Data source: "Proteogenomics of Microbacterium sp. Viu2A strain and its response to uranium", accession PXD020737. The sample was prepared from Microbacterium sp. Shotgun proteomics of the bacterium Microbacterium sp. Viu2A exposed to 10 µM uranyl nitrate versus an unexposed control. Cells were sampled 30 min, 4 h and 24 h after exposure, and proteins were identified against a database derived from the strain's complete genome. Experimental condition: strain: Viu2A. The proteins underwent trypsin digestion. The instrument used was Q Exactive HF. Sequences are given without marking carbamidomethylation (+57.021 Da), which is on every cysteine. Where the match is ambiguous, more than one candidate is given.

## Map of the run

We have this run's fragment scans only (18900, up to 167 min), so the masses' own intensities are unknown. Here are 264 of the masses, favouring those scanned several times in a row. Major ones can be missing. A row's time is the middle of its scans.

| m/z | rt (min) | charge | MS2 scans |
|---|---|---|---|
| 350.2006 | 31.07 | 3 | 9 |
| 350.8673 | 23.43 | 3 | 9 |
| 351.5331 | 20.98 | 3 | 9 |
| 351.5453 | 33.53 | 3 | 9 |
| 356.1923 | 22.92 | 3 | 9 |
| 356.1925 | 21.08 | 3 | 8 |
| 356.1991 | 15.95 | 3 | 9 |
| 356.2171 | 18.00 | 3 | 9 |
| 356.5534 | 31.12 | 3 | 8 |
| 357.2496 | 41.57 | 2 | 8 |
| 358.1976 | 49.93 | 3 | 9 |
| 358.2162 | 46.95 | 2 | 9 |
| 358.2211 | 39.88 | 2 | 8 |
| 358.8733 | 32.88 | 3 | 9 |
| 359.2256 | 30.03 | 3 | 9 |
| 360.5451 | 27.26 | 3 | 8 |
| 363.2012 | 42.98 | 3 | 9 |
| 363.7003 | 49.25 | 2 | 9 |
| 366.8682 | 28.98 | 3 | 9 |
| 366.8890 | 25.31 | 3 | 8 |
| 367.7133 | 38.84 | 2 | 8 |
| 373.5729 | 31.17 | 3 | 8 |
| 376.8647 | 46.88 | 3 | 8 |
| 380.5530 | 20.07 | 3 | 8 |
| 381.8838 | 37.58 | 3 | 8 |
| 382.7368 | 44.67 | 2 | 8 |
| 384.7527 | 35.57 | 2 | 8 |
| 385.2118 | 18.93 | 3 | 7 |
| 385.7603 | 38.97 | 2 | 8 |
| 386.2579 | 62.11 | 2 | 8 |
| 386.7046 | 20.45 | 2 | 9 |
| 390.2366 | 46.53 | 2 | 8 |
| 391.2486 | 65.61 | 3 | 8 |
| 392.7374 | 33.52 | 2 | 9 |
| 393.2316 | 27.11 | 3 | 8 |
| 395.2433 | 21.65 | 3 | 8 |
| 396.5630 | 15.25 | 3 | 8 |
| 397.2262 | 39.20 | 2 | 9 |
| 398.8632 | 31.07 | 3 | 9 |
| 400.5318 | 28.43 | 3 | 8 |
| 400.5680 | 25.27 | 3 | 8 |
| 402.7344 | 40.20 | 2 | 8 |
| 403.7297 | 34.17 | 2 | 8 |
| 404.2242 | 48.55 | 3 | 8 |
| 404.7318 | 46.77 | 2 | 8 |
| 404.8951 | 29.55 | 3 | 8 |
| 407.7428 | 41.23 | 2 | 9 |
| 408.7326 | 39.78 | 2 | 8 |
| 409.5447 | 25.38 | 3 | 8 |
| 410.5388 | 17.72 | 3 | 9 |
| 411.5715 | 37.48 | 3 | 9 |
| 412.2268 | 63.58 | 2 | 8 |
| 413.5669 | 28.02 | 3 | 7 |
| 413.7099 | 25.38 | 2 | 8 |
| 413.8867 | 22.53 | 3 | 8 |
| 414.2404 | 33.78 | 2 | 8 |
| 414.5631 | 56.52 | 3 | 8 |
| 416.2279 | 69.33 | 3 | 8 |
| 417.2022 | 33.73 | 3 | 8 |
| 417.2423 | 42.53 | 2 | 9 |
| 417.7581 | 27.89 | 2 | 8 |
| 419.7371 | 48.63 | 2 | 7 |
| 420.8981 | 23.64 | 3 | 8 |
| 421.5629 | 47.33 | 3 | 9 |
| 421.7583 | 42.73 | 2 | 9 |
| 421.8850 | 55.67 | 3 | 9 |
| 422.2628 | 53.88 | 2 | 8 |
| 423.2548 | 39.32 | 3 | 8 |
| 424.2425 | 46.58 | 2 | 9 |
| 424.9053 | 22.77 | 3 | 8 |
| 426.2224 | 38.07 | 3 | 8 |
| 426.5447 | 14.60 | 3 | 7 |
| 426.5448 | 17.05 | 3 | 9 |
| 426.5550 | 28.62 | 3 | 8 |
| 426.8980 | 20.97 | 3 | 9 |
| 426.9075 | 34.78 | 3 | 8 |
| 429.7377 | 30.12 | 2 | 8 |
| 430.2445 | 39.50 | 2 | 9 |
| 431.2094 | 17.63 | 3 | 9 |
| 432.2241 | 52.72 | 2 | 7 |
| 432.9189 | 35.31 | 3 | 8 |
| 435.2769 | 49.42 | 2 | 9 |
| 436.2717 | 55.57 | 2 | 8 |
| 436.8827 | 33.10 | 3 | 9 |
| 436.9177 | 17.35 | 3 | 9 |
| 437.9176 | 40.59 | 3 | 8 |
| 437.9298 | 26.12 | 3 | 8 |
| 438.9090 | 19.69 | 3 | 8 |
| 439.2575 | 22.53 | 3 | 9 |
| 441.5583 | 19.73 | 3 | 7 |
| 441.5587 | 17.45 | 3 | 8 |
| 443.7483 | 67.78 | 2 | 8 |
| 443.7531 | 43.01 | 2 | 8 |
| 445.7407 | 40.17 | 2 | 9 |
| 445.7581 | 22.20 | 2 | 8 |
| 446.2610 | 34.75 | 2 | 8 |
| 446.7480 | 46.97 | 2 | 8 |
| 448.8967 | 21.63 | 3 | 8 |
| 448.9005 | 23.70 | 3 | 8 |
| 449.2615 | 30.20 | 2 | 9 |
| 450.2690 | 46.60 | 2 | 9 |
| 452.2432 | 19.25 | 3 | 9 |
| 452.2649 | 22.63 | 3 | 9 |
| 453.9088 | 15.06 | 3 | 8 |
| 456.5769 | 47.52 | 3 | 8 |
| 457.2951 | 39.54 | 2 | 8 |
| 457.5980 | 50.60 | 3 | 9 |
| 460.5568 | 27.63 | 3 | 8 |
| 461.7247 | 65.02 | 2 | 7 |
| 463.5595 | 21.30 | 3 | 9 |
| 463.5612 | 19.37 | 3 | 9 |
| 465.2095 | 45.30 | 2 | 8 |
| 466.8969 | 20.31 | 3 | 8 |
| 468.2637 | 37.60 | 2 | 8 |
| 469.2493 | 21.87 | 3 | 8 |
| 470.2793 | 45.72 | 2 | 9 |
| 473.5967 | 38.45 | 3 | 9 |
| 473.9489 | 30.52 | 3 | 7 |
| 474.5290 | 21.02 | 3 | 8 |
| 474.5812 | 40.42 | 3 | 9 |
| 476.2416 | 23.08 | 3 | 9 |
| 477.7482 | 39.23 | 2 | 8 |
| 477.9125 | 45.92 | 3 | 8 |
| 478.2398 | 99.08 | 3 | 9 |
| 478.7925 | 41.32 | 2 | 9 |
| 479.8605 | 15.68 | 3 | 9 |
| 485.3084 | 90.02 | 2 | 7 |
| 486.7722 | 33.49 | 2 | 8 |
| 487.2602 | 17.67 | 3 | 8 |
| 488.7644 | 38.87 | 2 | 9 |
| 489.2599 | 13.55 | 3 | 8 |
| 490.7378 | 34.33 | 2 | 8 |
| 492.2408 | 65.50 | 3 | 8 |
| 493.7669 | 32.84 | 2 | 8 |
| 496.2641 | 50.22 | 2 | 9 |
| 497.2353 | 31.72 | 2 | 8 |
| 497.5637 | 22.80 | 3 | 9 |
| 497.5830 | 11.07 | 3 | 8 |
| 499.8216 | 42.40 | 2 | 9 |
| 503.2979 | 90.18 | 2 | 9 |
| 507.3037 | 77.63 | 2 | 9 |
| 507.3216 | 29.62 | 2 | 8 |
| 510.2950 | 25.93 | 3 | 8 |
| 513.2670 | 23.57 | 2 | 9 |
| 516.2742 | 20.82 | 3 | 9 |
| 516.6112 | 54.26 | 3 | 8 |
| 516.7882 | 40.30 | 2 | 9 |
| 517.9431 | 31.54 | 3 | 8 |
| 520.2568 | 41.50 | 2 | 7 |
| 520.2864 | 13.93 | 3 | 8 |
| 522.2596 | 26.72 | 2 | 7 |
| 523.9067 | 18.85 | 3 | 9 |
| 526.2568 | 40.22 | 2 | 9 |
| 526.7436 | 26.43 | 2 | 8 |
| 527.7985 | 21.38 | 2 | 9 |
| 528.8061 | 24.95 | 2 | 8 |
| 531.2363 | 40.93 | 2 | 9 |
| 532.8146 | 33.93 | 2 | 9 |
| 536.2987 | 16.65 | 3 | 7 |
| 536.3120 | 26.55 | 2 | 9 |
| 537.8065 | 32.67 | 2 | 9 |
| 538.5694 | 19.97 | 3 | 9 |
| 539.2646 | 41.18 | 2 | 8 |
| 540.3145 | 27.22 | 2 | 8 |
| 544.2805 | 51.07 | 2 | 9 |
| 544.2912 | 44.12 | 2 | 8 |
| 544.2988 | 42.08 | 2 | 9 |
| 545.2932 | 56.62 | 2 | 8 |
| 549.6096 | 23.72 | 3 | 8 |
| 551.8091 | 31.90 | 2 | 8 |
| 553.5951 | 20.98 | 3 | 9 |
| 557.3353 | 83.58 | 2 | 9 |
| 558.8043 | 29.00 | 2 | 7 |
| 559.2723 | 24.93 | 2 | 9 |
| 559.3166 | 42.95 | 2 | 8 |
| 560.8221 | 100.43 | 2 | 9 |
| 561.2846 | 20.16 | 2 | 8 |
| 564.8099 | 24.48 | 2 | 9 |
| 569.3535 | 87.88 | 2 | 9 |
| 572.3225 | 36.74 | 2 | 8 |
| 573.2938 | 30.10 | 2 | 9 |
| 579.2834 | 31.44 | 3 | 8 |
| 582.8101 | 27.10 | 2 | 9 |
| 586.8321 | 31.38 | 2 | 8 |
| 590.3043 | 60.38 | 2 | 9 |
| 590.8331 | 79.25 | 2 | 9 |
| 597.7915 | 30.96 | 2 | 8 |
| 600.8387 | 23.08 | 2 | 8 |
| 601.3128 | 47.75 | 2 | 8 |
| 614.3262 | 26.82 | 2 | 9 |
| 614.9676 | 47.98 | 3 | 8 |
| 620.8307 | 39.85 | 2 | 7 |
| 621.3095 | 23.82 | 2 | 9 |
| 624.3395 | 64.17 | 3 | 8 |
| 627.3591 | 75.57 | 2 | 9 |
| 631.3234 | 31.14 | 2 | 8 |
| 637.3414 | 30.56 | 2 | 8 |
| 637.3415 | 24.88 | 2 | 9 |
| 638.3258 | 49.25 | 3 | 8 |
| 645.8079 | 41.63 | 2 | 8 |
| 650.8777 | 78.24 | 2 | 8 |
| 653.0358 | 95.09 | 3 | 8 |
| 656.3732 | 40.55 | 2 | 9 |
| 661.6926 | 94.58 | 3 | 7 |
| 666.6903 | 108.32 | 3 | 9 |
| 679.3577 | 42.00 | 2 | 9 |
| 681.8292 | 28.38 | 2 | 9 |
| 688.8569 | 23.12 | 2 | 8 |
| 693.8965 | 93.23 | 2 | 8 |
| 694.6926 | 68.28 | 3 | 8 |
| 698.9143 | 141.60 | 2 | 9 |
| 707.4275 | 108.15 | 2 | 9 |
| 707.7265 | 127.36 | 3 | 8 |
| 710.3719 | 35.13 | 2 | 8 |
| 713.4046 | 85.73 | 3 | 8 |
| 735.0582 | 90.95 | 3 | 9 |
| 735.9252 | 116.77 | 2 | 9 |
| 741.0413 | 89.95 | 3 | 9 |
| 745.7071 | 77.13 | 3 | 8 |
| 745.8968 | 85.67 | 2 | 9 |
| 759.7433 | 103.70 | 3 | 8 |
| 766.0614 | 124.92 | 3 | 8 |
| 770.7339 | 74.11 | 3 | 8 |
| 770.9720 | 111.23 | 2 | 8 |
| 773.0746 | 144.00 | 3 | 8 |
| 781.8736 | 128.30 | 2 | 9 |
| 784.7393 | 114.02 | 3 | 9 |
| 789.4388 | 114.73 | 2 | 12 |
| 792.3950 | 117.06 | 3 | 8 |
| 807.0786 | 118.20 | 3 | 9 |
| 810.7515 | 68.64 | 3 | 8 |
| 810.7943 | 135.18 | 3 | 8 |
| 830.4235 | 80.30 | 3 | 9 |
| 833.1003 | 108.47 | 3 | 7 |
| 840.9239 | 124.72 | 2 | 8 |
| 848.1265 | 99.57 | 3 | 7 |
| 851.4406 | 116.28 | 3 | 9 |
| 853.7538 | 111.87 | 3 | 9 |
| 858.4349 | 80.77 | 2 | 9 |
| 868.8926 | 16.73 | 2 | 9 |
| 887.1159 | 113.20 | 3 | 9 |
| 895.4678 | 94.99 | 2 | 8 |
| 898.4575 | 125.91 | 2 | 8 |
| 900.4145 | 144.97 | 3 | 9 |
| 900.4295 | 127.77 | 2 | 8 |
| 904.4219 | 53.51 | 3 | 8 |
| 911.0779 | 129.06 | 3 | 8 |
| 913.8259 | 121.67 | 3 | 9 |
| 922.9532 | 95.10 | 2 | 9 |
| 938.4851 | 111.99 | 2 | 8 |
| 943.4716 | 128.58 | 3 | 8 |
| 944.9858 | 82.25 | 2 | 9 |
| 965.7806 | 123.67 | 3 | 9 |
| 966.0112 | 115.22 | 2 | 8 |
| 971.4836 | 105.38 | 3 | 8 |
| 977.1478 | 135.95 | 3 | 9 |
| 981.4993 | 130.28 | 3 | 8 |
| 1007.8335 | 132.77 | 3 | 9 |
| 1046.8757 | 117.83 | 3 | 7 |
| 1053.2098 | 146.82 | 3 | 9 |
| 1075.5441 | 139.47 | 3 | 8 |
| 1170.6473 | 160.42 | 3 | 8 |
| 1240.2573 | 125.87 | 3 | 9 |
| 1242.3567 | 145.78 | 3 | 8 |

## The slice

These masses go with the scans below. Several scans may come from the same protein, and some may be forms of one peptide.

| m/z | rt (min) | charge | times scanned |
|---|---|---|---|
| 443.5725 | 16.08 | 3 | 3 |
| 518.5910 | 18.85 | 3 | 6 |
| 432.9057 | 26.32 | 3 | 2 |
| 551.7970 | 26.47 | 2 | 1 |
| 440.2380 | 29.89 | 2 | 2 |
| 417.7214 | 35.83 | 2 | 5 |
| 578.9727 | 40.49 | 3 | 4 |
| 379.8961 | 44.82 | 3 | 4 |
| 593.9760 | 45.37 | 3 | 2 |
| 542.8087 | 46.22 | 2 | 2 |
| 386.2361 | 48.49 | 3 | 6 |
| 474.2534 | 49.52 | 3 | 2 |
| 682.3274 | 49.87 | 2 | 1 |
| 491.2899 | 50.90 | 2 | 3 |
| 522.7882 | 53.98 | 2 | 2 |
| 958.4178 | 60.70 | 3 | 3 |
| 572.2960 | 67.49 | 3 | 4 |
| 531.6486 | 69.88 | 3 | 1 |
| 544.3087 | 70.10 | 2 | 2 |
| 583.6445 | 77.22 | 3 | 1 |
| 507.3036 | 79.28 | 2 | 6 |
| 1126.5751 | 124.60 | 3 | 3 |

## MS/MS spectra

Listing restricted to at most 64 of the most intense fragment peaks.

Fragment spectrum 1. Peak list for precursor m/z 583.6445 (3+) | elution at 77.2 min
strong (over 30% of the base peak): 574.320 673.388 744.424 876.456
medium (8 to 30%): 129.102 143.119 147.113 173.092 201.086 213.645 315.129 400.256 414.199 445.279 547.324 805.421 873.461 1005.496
Annotation: 147.113 -> y1; 445.279 -> y4; 574.320 -> y5; 673.388 -> y6; 744.424 -> y7; 873.461 -> y8; 400.256 -> b4; 547.324 -> b5; 805.421 -> b8; 876.456 -> b9; 1005.496 -> b10; 129.102 -> y1-H2O; 173.092 -> int(AE-CO); 201.086 -> int(AE); 315.129 -> int(ENA); 414.199 -> int(AVEN)
Leading candidate: KSALFNSGAEAVENAIK (very high, 99%)

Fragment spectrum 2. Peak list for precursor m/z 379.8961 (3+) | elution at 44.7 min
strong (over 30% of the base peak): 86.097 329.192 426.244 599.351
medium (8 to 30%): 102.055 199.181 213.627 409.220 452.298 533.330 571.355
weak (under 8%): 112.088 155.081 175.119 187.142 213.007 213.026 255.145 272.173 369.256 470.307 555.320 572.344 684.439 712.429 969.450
Annotation: 175.119 -> y1; 272.173 -> y2; 329.192 -> y3; 426.244 -> y4; 213.627 -> y4++; 369.256 -> b3; 470.307 -> b4; 599.351 -> b5; 712.429 -> b6; 255.145 -> y2-NH3; 409.220 -> y4-NH3; 452.298 -> b4-H2O; 571.355 -> a5; 684.439 -> a6; 155.081 -> int(PG); 86.097 -> imm. L/I; 102.055 -> imm. E; 112.088 -> imm. R-NH3
Leading candidate: RLVTELPGPR (very high, 99%)

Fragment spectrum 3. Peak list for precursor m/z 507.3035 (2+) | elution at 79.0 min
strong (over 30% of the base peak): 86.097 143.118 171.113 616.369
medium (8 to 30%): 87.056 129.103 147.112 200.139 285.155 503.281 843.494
Annotation: 147.112 -> y1; 503.281 -> y5; 616.369 -> y6; 843.494 -> y8; 171.113 -> b2; 285.155 -> b3; 129.103 -> y1-H2O; 143.118 -> a2; 86.097 -> imm. L/I; 87.056 -> imm. N
Leading candidate: GLNILADAVK (very high, 99%)

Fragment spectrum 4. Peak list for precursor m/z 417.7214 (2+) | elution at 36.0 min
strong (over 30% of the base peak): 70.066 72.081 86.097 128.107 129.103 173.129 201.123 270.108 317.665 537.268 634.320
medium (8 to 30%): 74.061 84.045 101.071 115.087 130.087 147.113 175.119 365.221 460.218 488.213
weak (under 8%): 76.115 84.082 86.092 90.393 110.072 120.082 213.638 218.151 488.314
Annotation: 147.113 -> y1; 218.151 -> y2; 365.221 -> y3; 537.268 -> y5; 634.320 -> y6; 317.665 -> y6++; 201.123 -> b2; 129.103 -> y1-H2O; 130.087 -> y1-NH3; 173.129 -> a2; 270.108 -> int(PGD); 488.213 -> int(PGDFA); 70.066 -> imm. P; 72.081 -> imm. V; 74.061 -> imm. T; 84.082 -> imm. K-NH3; 120.082 -> imm. F
Leading candidate: VTPGDFAK (very high, 99%)

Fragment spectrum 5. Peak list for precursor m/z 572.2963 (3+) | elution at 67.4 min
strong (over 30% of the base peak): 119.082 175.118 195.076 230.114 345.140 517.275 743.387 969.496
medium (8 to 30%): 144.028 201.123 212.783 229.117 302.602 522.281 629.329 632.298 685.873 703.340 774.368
Annotation: 175.118 -> y1; 517.275 -> y5; 632.298 -> y6; 703.340 -> y7; 774.368 -> y8; 522.281 -> y10++; 629.329 -> y12++; 685.873 -> y13++; 743.387 -> y14++; 230.114 -> b2; 345.140 -> b3; 201.123 -> int(DI-CO); 229.117 -> int(DI)
Leading candidate: TQDIVDRLAADGGVER (very high, 99%)

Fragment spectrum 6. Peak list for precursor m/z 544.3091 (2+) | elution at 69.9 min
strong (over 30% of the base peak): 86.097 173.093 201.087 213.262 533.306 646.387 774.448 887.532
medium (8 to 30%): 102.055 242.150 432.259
Annotation: 432.259 -> y4; 533.306 -> y5; 646.387 -> y6; 774.448 -> y8; 887.532 -> y9; 201.087 -> b2; 173.093 -> a2; 242.150 -> int(LGA); 86.097 -> imm. L/I; 102.055 -> imm. E
Leading candidate: AELGALTSLGR (very high, 99%)

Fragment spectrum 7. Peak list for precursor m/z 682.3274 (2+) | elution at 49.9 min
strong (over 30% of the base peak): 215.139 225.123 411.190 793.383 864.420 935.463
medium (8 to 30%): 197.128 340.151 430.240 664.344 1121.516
Annotation: 430.240 -> y4; 664.344 -> y6; 793.383 -> y7; 864.420 -> y8; 935.463 -> y9; 1121.516 -> y11; 225.123 -> b2-H2O; 340.151 -> b3-H2O; 411.190 -> b4-H2O; 215.139 -> a2
Leading candidate: ELDAAAEAYGTPR (very high, 99%)

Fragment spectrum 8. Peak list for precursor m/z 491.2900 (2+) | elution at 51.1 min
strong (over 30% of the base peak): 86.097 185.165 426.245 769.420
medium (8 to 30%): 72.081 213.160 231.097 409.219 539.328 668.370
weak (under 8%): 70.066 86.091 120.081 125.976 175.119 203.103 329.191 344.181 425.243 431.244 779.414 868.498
Relative to scan 2, this peptide measures about 156.10 Da lighter. Recurring here: scan 2's y1, y3 and y4. Shifted by that mass: scan 2's b3 to 213.160 (b2 here).
Annotation: 175.119 -> y1; 329.191 -> y3; 426.245 -> y4; 539.328 -> y5; 668.370 -> y6; 769.420 -> y7; 868.498 -> y8; 213.160 -> b2; 409.219 -> y4-NH3; 425.243 -> b4-H2O; 185.165 -> a2; 203.103 -> int(TE-CO); 231.097 -> int(TE); 344.181 -> int(TEL); 70.066 -> imm. P; 72.081 -> imm. V; 86.097 -> imm. L/I
Leading candidate: LVTELPGPR (very high, 99%)

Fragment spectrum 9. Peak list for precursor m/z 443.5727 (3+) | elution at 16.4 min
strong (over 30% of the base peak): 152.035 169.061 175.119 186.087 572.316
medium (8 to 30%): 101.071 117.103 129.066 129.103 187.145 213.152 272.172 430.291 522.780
Annotation: 175.119 -> y1; 430.291 -> y3; 522.780 -> y9++; 572.316 -> y10++; 186.087 -> b2; 169.061 -> b2-NH3; 101.071 -> imm. Q
Leading candidate: GQVQQAATDRVR (high, 90%)

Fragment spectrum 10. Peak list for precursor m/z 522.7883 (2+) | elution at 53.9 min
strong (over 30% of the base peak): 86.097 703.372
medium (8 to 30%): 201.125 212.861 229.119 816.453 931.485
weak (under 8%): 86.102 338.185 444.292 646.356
Annotation: 444.292 -> y4; 646.356 -> y6; 703.372 -> y7; 816.453 -> y8; 931.485 -> y9; 229.119 -> b2; 201.125 -> a2; 86.097 -> imm. L/I
Leading candidate: IDIGSDAVVR (very high, 99%)

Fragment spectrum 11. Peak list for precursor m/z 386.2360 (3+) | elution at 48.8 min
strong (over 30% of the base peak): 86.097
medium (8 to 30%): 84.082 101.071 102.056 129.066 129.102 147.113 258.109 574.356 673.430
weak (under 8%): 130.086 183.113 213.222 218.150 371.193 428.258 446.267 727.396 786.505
Annotation: 147.113 -> y1; 218.150 -> y2; 446.267 -> y4; 574.356 -> y5; 673.430 -> y6; 786.505 -> y7; 371.193 -> b4; 129.102 -> y1-H2O; 130.086 -> y1-NH3; 101.071 -> int(GA-CO); 129.066 -> int(GA); 258.109 -> int(GAE); 84.082 -> imm. K-NH3; 86.097 -> imm. L/I; 102.056 -> imm. E
Leading candidate: IGAELVKEVAK (very high, 99%)

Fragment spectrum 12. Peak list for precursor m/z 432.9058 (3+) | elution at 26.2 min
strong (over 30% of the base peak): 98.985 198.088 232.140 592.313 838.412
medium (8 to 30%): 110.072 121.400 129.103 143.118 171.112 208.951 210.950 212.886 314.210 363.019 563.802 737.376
Annotation: 232.140 -> y2; 563.802 -> y11++; 592.313 -> y12++; 171.112 -> b2; 737.376 -> y7-NH3; 838.412 -> y8-NH3; 143.118 -> a2
Leading candidate: IGSAITGPRPDRG (high, 90%)

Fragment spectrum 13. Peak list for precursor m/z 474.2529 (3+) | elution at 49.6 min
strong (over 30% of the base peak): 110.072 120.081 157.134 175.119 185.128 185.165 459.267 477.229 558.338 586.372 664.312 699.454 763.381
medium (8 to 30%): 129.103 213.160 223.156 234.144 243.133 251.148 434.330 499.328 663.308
Annotation: none
Leading candidate: no peptide assigned

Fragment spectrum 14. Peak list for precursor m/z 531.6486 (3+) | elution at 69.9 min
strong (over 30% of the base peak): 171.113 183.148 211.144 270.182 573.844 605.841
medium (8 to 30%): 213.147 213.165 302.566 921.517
Annotation: 605.841 -> y10++; 171.113 -> b2; 270.182 -> b3; 573.844 -> y10-CH4SO++; 183.148 -> int(IP-CO); 211.144 -> int(IP)
Leading candidate: LGVIPIPTNRPM[Oxidation]IR (low, 60%); else anything else (low, 40%)

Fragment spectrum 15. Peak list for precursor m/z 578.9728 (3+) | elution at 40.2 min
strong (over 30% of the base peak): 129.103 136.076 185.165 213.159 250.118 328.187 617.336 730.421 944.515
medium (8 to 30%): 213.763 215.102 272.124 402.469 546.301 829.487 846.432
Annotation: 730.421 -> y7; 129.103 -> y1-H2O
Leading candidate: KSALFNSGAEAVENAVK (low, 60%); else anything else (low, 40%)

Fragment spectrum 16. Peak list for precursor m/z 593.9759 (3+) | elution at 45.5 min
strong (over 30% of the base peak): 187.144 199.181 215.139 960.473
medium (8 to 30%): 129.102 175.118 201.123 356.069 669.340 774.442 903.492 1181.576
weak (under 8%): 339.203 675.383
Annotation: 175.118 -> y1; 675.383 -> y5; 774.442 -> y6; 903.492 -> y7; 1181.576 -> y9; 669.340 -> y11++; 215.139 -> b2; 187.144 -> a2
Leading candidate: TLEVGVDYEVDEKKR (very high, 99%)

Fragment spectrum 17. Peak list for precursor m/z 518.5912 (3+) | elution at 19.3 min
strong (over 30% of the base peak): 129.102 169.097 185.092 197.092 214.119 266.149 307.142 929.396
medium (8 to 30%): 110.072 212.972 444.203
Annotation: 307.142 -> y2; 444.203 -> y3; 929.396 -> y7; 214.119 -> b2; 129.102 -> y1-H2O; 197.092 -> b2-NH3; 185.092 -> int(PS); 110.072 -> imm. H
Leading candidate: VNPSVKPICDHCK (high, 90%)

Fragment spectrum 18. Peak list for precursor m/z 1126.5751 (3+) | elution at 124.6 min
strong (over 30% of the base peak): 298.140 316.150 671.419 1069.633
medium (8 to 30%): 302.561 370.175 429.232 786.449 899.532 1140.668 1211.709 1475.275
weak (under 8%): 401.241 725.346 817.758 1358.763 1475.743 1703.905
Annotation: 671.419 -> y6; 786.449 -> y7; 899.532 -> y8; 1069.633 -> y10; 1140.668 -> y11; 1211.709 -> y12; 1358.763 -> y13; 1703.905 -> y16; 316.150 -> b3; 429.232 -> b4; 298.140 -> b3-H2O; 401.241 -> a4
Leading candidate: VSELPSGQGLNAATGEYVDMFAAGIIDPAKVTR (high, 90%)

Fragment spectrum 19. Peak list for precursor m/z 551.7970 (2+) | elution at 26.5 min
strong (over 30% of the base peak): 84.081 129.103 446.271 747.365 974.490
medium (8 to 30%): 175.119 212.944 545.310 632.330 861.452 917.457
Annotation: 175.119 -> y1; 446.271 -> y4; 632.330 -> y6; 747.365 -> y7; 917.457 -> y9; 974.490 -> y10; 84.081 -> imm. K-NH3
Leading candidate: KGGIDADGLTR (very high, 99%)

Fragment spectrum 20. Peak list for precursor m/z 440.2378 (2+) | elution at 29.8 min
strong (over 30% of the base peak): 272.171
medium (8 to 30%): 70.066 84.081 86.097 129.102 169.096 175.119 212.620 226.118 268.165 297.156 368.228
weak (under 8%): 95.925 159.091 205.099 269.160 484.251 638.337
Annotation: 175.119 -> y1; 272.171 -> y2; 484.251 -> y4; 226.118 -> b3; 297.156 -> b4; 269.160 -> a4; 169.096 -> int(PA); 268.165 -> int(PAV); 70.066 -> imm. P
Leading candidate: AGPAVPDPR (very high, 99%)

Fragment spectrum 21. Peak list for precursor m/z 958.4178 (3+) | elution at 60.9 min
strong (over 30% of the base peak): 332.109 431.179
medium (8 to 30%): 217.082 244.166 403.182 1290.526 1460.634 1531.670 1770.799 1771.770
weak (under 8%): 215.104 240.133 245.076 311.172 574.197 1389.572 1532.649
Annotation: 244.166 -> y2; 1290.526 -> y11; 1460.634 -> y13; 1531.670 -> y14; 1770.799 -> y17; 217.082 -> b2; 332.109 -> b3; 431.179 -> b4; 403.182 -> a4; 215.104 -> int(DV); 240.133 -> int(APA); 245.076 -> int(ED); 311.172 -> int(APAA)
Leading candidate: SEDVVEEDEAPAAAAVEDDEDEDAKPK (high, 90%)

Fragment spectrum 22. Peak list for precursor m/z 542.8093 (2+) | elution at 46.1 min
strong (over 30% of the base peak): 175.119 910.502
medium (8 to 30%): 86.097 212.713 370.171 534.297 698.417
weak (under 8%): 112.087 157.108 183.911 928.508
Annotation: 175.119 -> y1; 928.508 -> y8; 698.417 -> b6; 910.502 -> b8; 157.108 -> y1-H2O; 370.171 -> y3-NH3; 534.297 -> precursor-NH3++; 86.097 -> imm. L/I; 112.087 -> imm. R-NH3
Leading candidate: RLEVSLPDR (high, 90%)

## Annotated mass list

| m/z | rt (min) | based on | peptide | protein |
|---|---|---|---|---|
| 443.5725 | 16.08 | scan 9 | GQVQQAATDRVR | secA |
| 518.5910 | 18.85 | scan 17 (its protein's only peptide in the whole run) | VNPSVKPICDHCK | rpmJ (rests on one peptide) |
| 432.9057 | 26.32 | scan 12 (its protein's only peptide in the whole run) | IGSAITGPRPDRG | Pyridoxal phosphate homeostasis protein (A0AAJ6AST9) (rests on one peptide) |
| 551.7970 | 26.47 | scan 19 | KGGIDADGLTR | secA |
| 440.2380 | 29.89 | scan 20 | AGPAVPDPR | Amino acid ABC transporter permease (A0AAJ5VDF5) |
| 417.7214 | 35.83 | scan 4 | VTPGDFAK | gabT |
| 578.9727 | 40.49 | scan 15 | KSALFNSGAEAVENAVK (uncertain) | a variant or close relative of gabT, if the peptide is right |
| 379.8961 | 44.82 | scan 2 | RLVTELPGPR | gabT |
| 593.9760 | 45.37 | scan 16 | TLEVGVDYEVDEKKR | secA |
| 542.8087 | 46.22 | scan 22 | RLEVSLPDR | ATP-grasp domain-containing protein (A0A4Y4B6G9) |
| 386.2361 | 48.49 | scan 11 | IGAELVKEVAK | groL |
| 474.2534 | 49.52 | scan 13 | no label | - |
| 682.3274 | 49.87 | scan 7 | ELDAAAEAYGTPR | DNA topoisomerase (ATP-hydrolyzing) (A0AAD3ZZX7) |
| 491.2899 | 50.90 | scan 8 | LVTELPGPR | gabT |
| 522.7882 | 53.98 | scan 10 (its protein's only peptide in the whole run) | IDIGSDAVVR | Peroxynitrite isomerase (A0A4Y4B211) (rests on one peptide) |
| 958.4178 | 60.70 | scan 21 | SEDVVEEDEAPAAAAVEDDEDEDAKPK | RNA polymerase sigma factor (A0ACD4BAZ8) |
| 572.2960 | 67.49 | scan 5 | TQDIVDRLAADGGVER | glpK |
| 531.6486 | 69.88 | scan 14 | LGVIPIPTNRPM[Oxidation]IR (uncertain) | secA, if the peptide is right |
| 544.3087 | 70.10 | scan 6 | AELGALTSLGR | DNA topoisomerase (ATP-hydrolyzing) (A0AAD3ZZX7) |
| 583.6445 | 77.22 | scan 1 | KSALFNSGAEAVENAIK | gabT |
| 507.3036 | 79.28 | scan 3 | GLNILADAVK | groL |
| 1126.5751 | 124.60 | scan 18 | VSELPSGQGLNAATGEYVDMFAAGIIDPAKVTR | groL |

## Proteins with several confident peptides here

- Scans 1, 2, 4 and 8: 4 peptides of 4-aminobutyrate aminotransferase (gabT, A0A4Y4B4Y3, Microbacterium maritypicum). These scans cover residues 23-32 and 125-149 of its 454 residues. Scan 15 may belong here too.
- Scans 3, 11 and 18: 3 peptides of Chaperonin GroEL (groL, A0ACD4B3T3, Microbacterium maritypicum). These scans cover residues 18-27, 68-78 and 467-499 of its 539 residues.
- Scans 6 and 7: 2 peptides of DNA topoisomerase (ATP-hydrolyzing) (F6W70_08890, A0AAD3ZZX7, Microbacterium maritypicum). These scans cover residues 476-488 and 559-569 of its 813 residues.
- Scans 9, 16 and 19: 3 peptides of Protein translocase subunit SecA (secA, A0AAJ5V9M0, Microbacterium maritypicum). These scans cover residues 245-259, 727-737 and 876-887 of its 933 residues. Scan 14 may belong here too.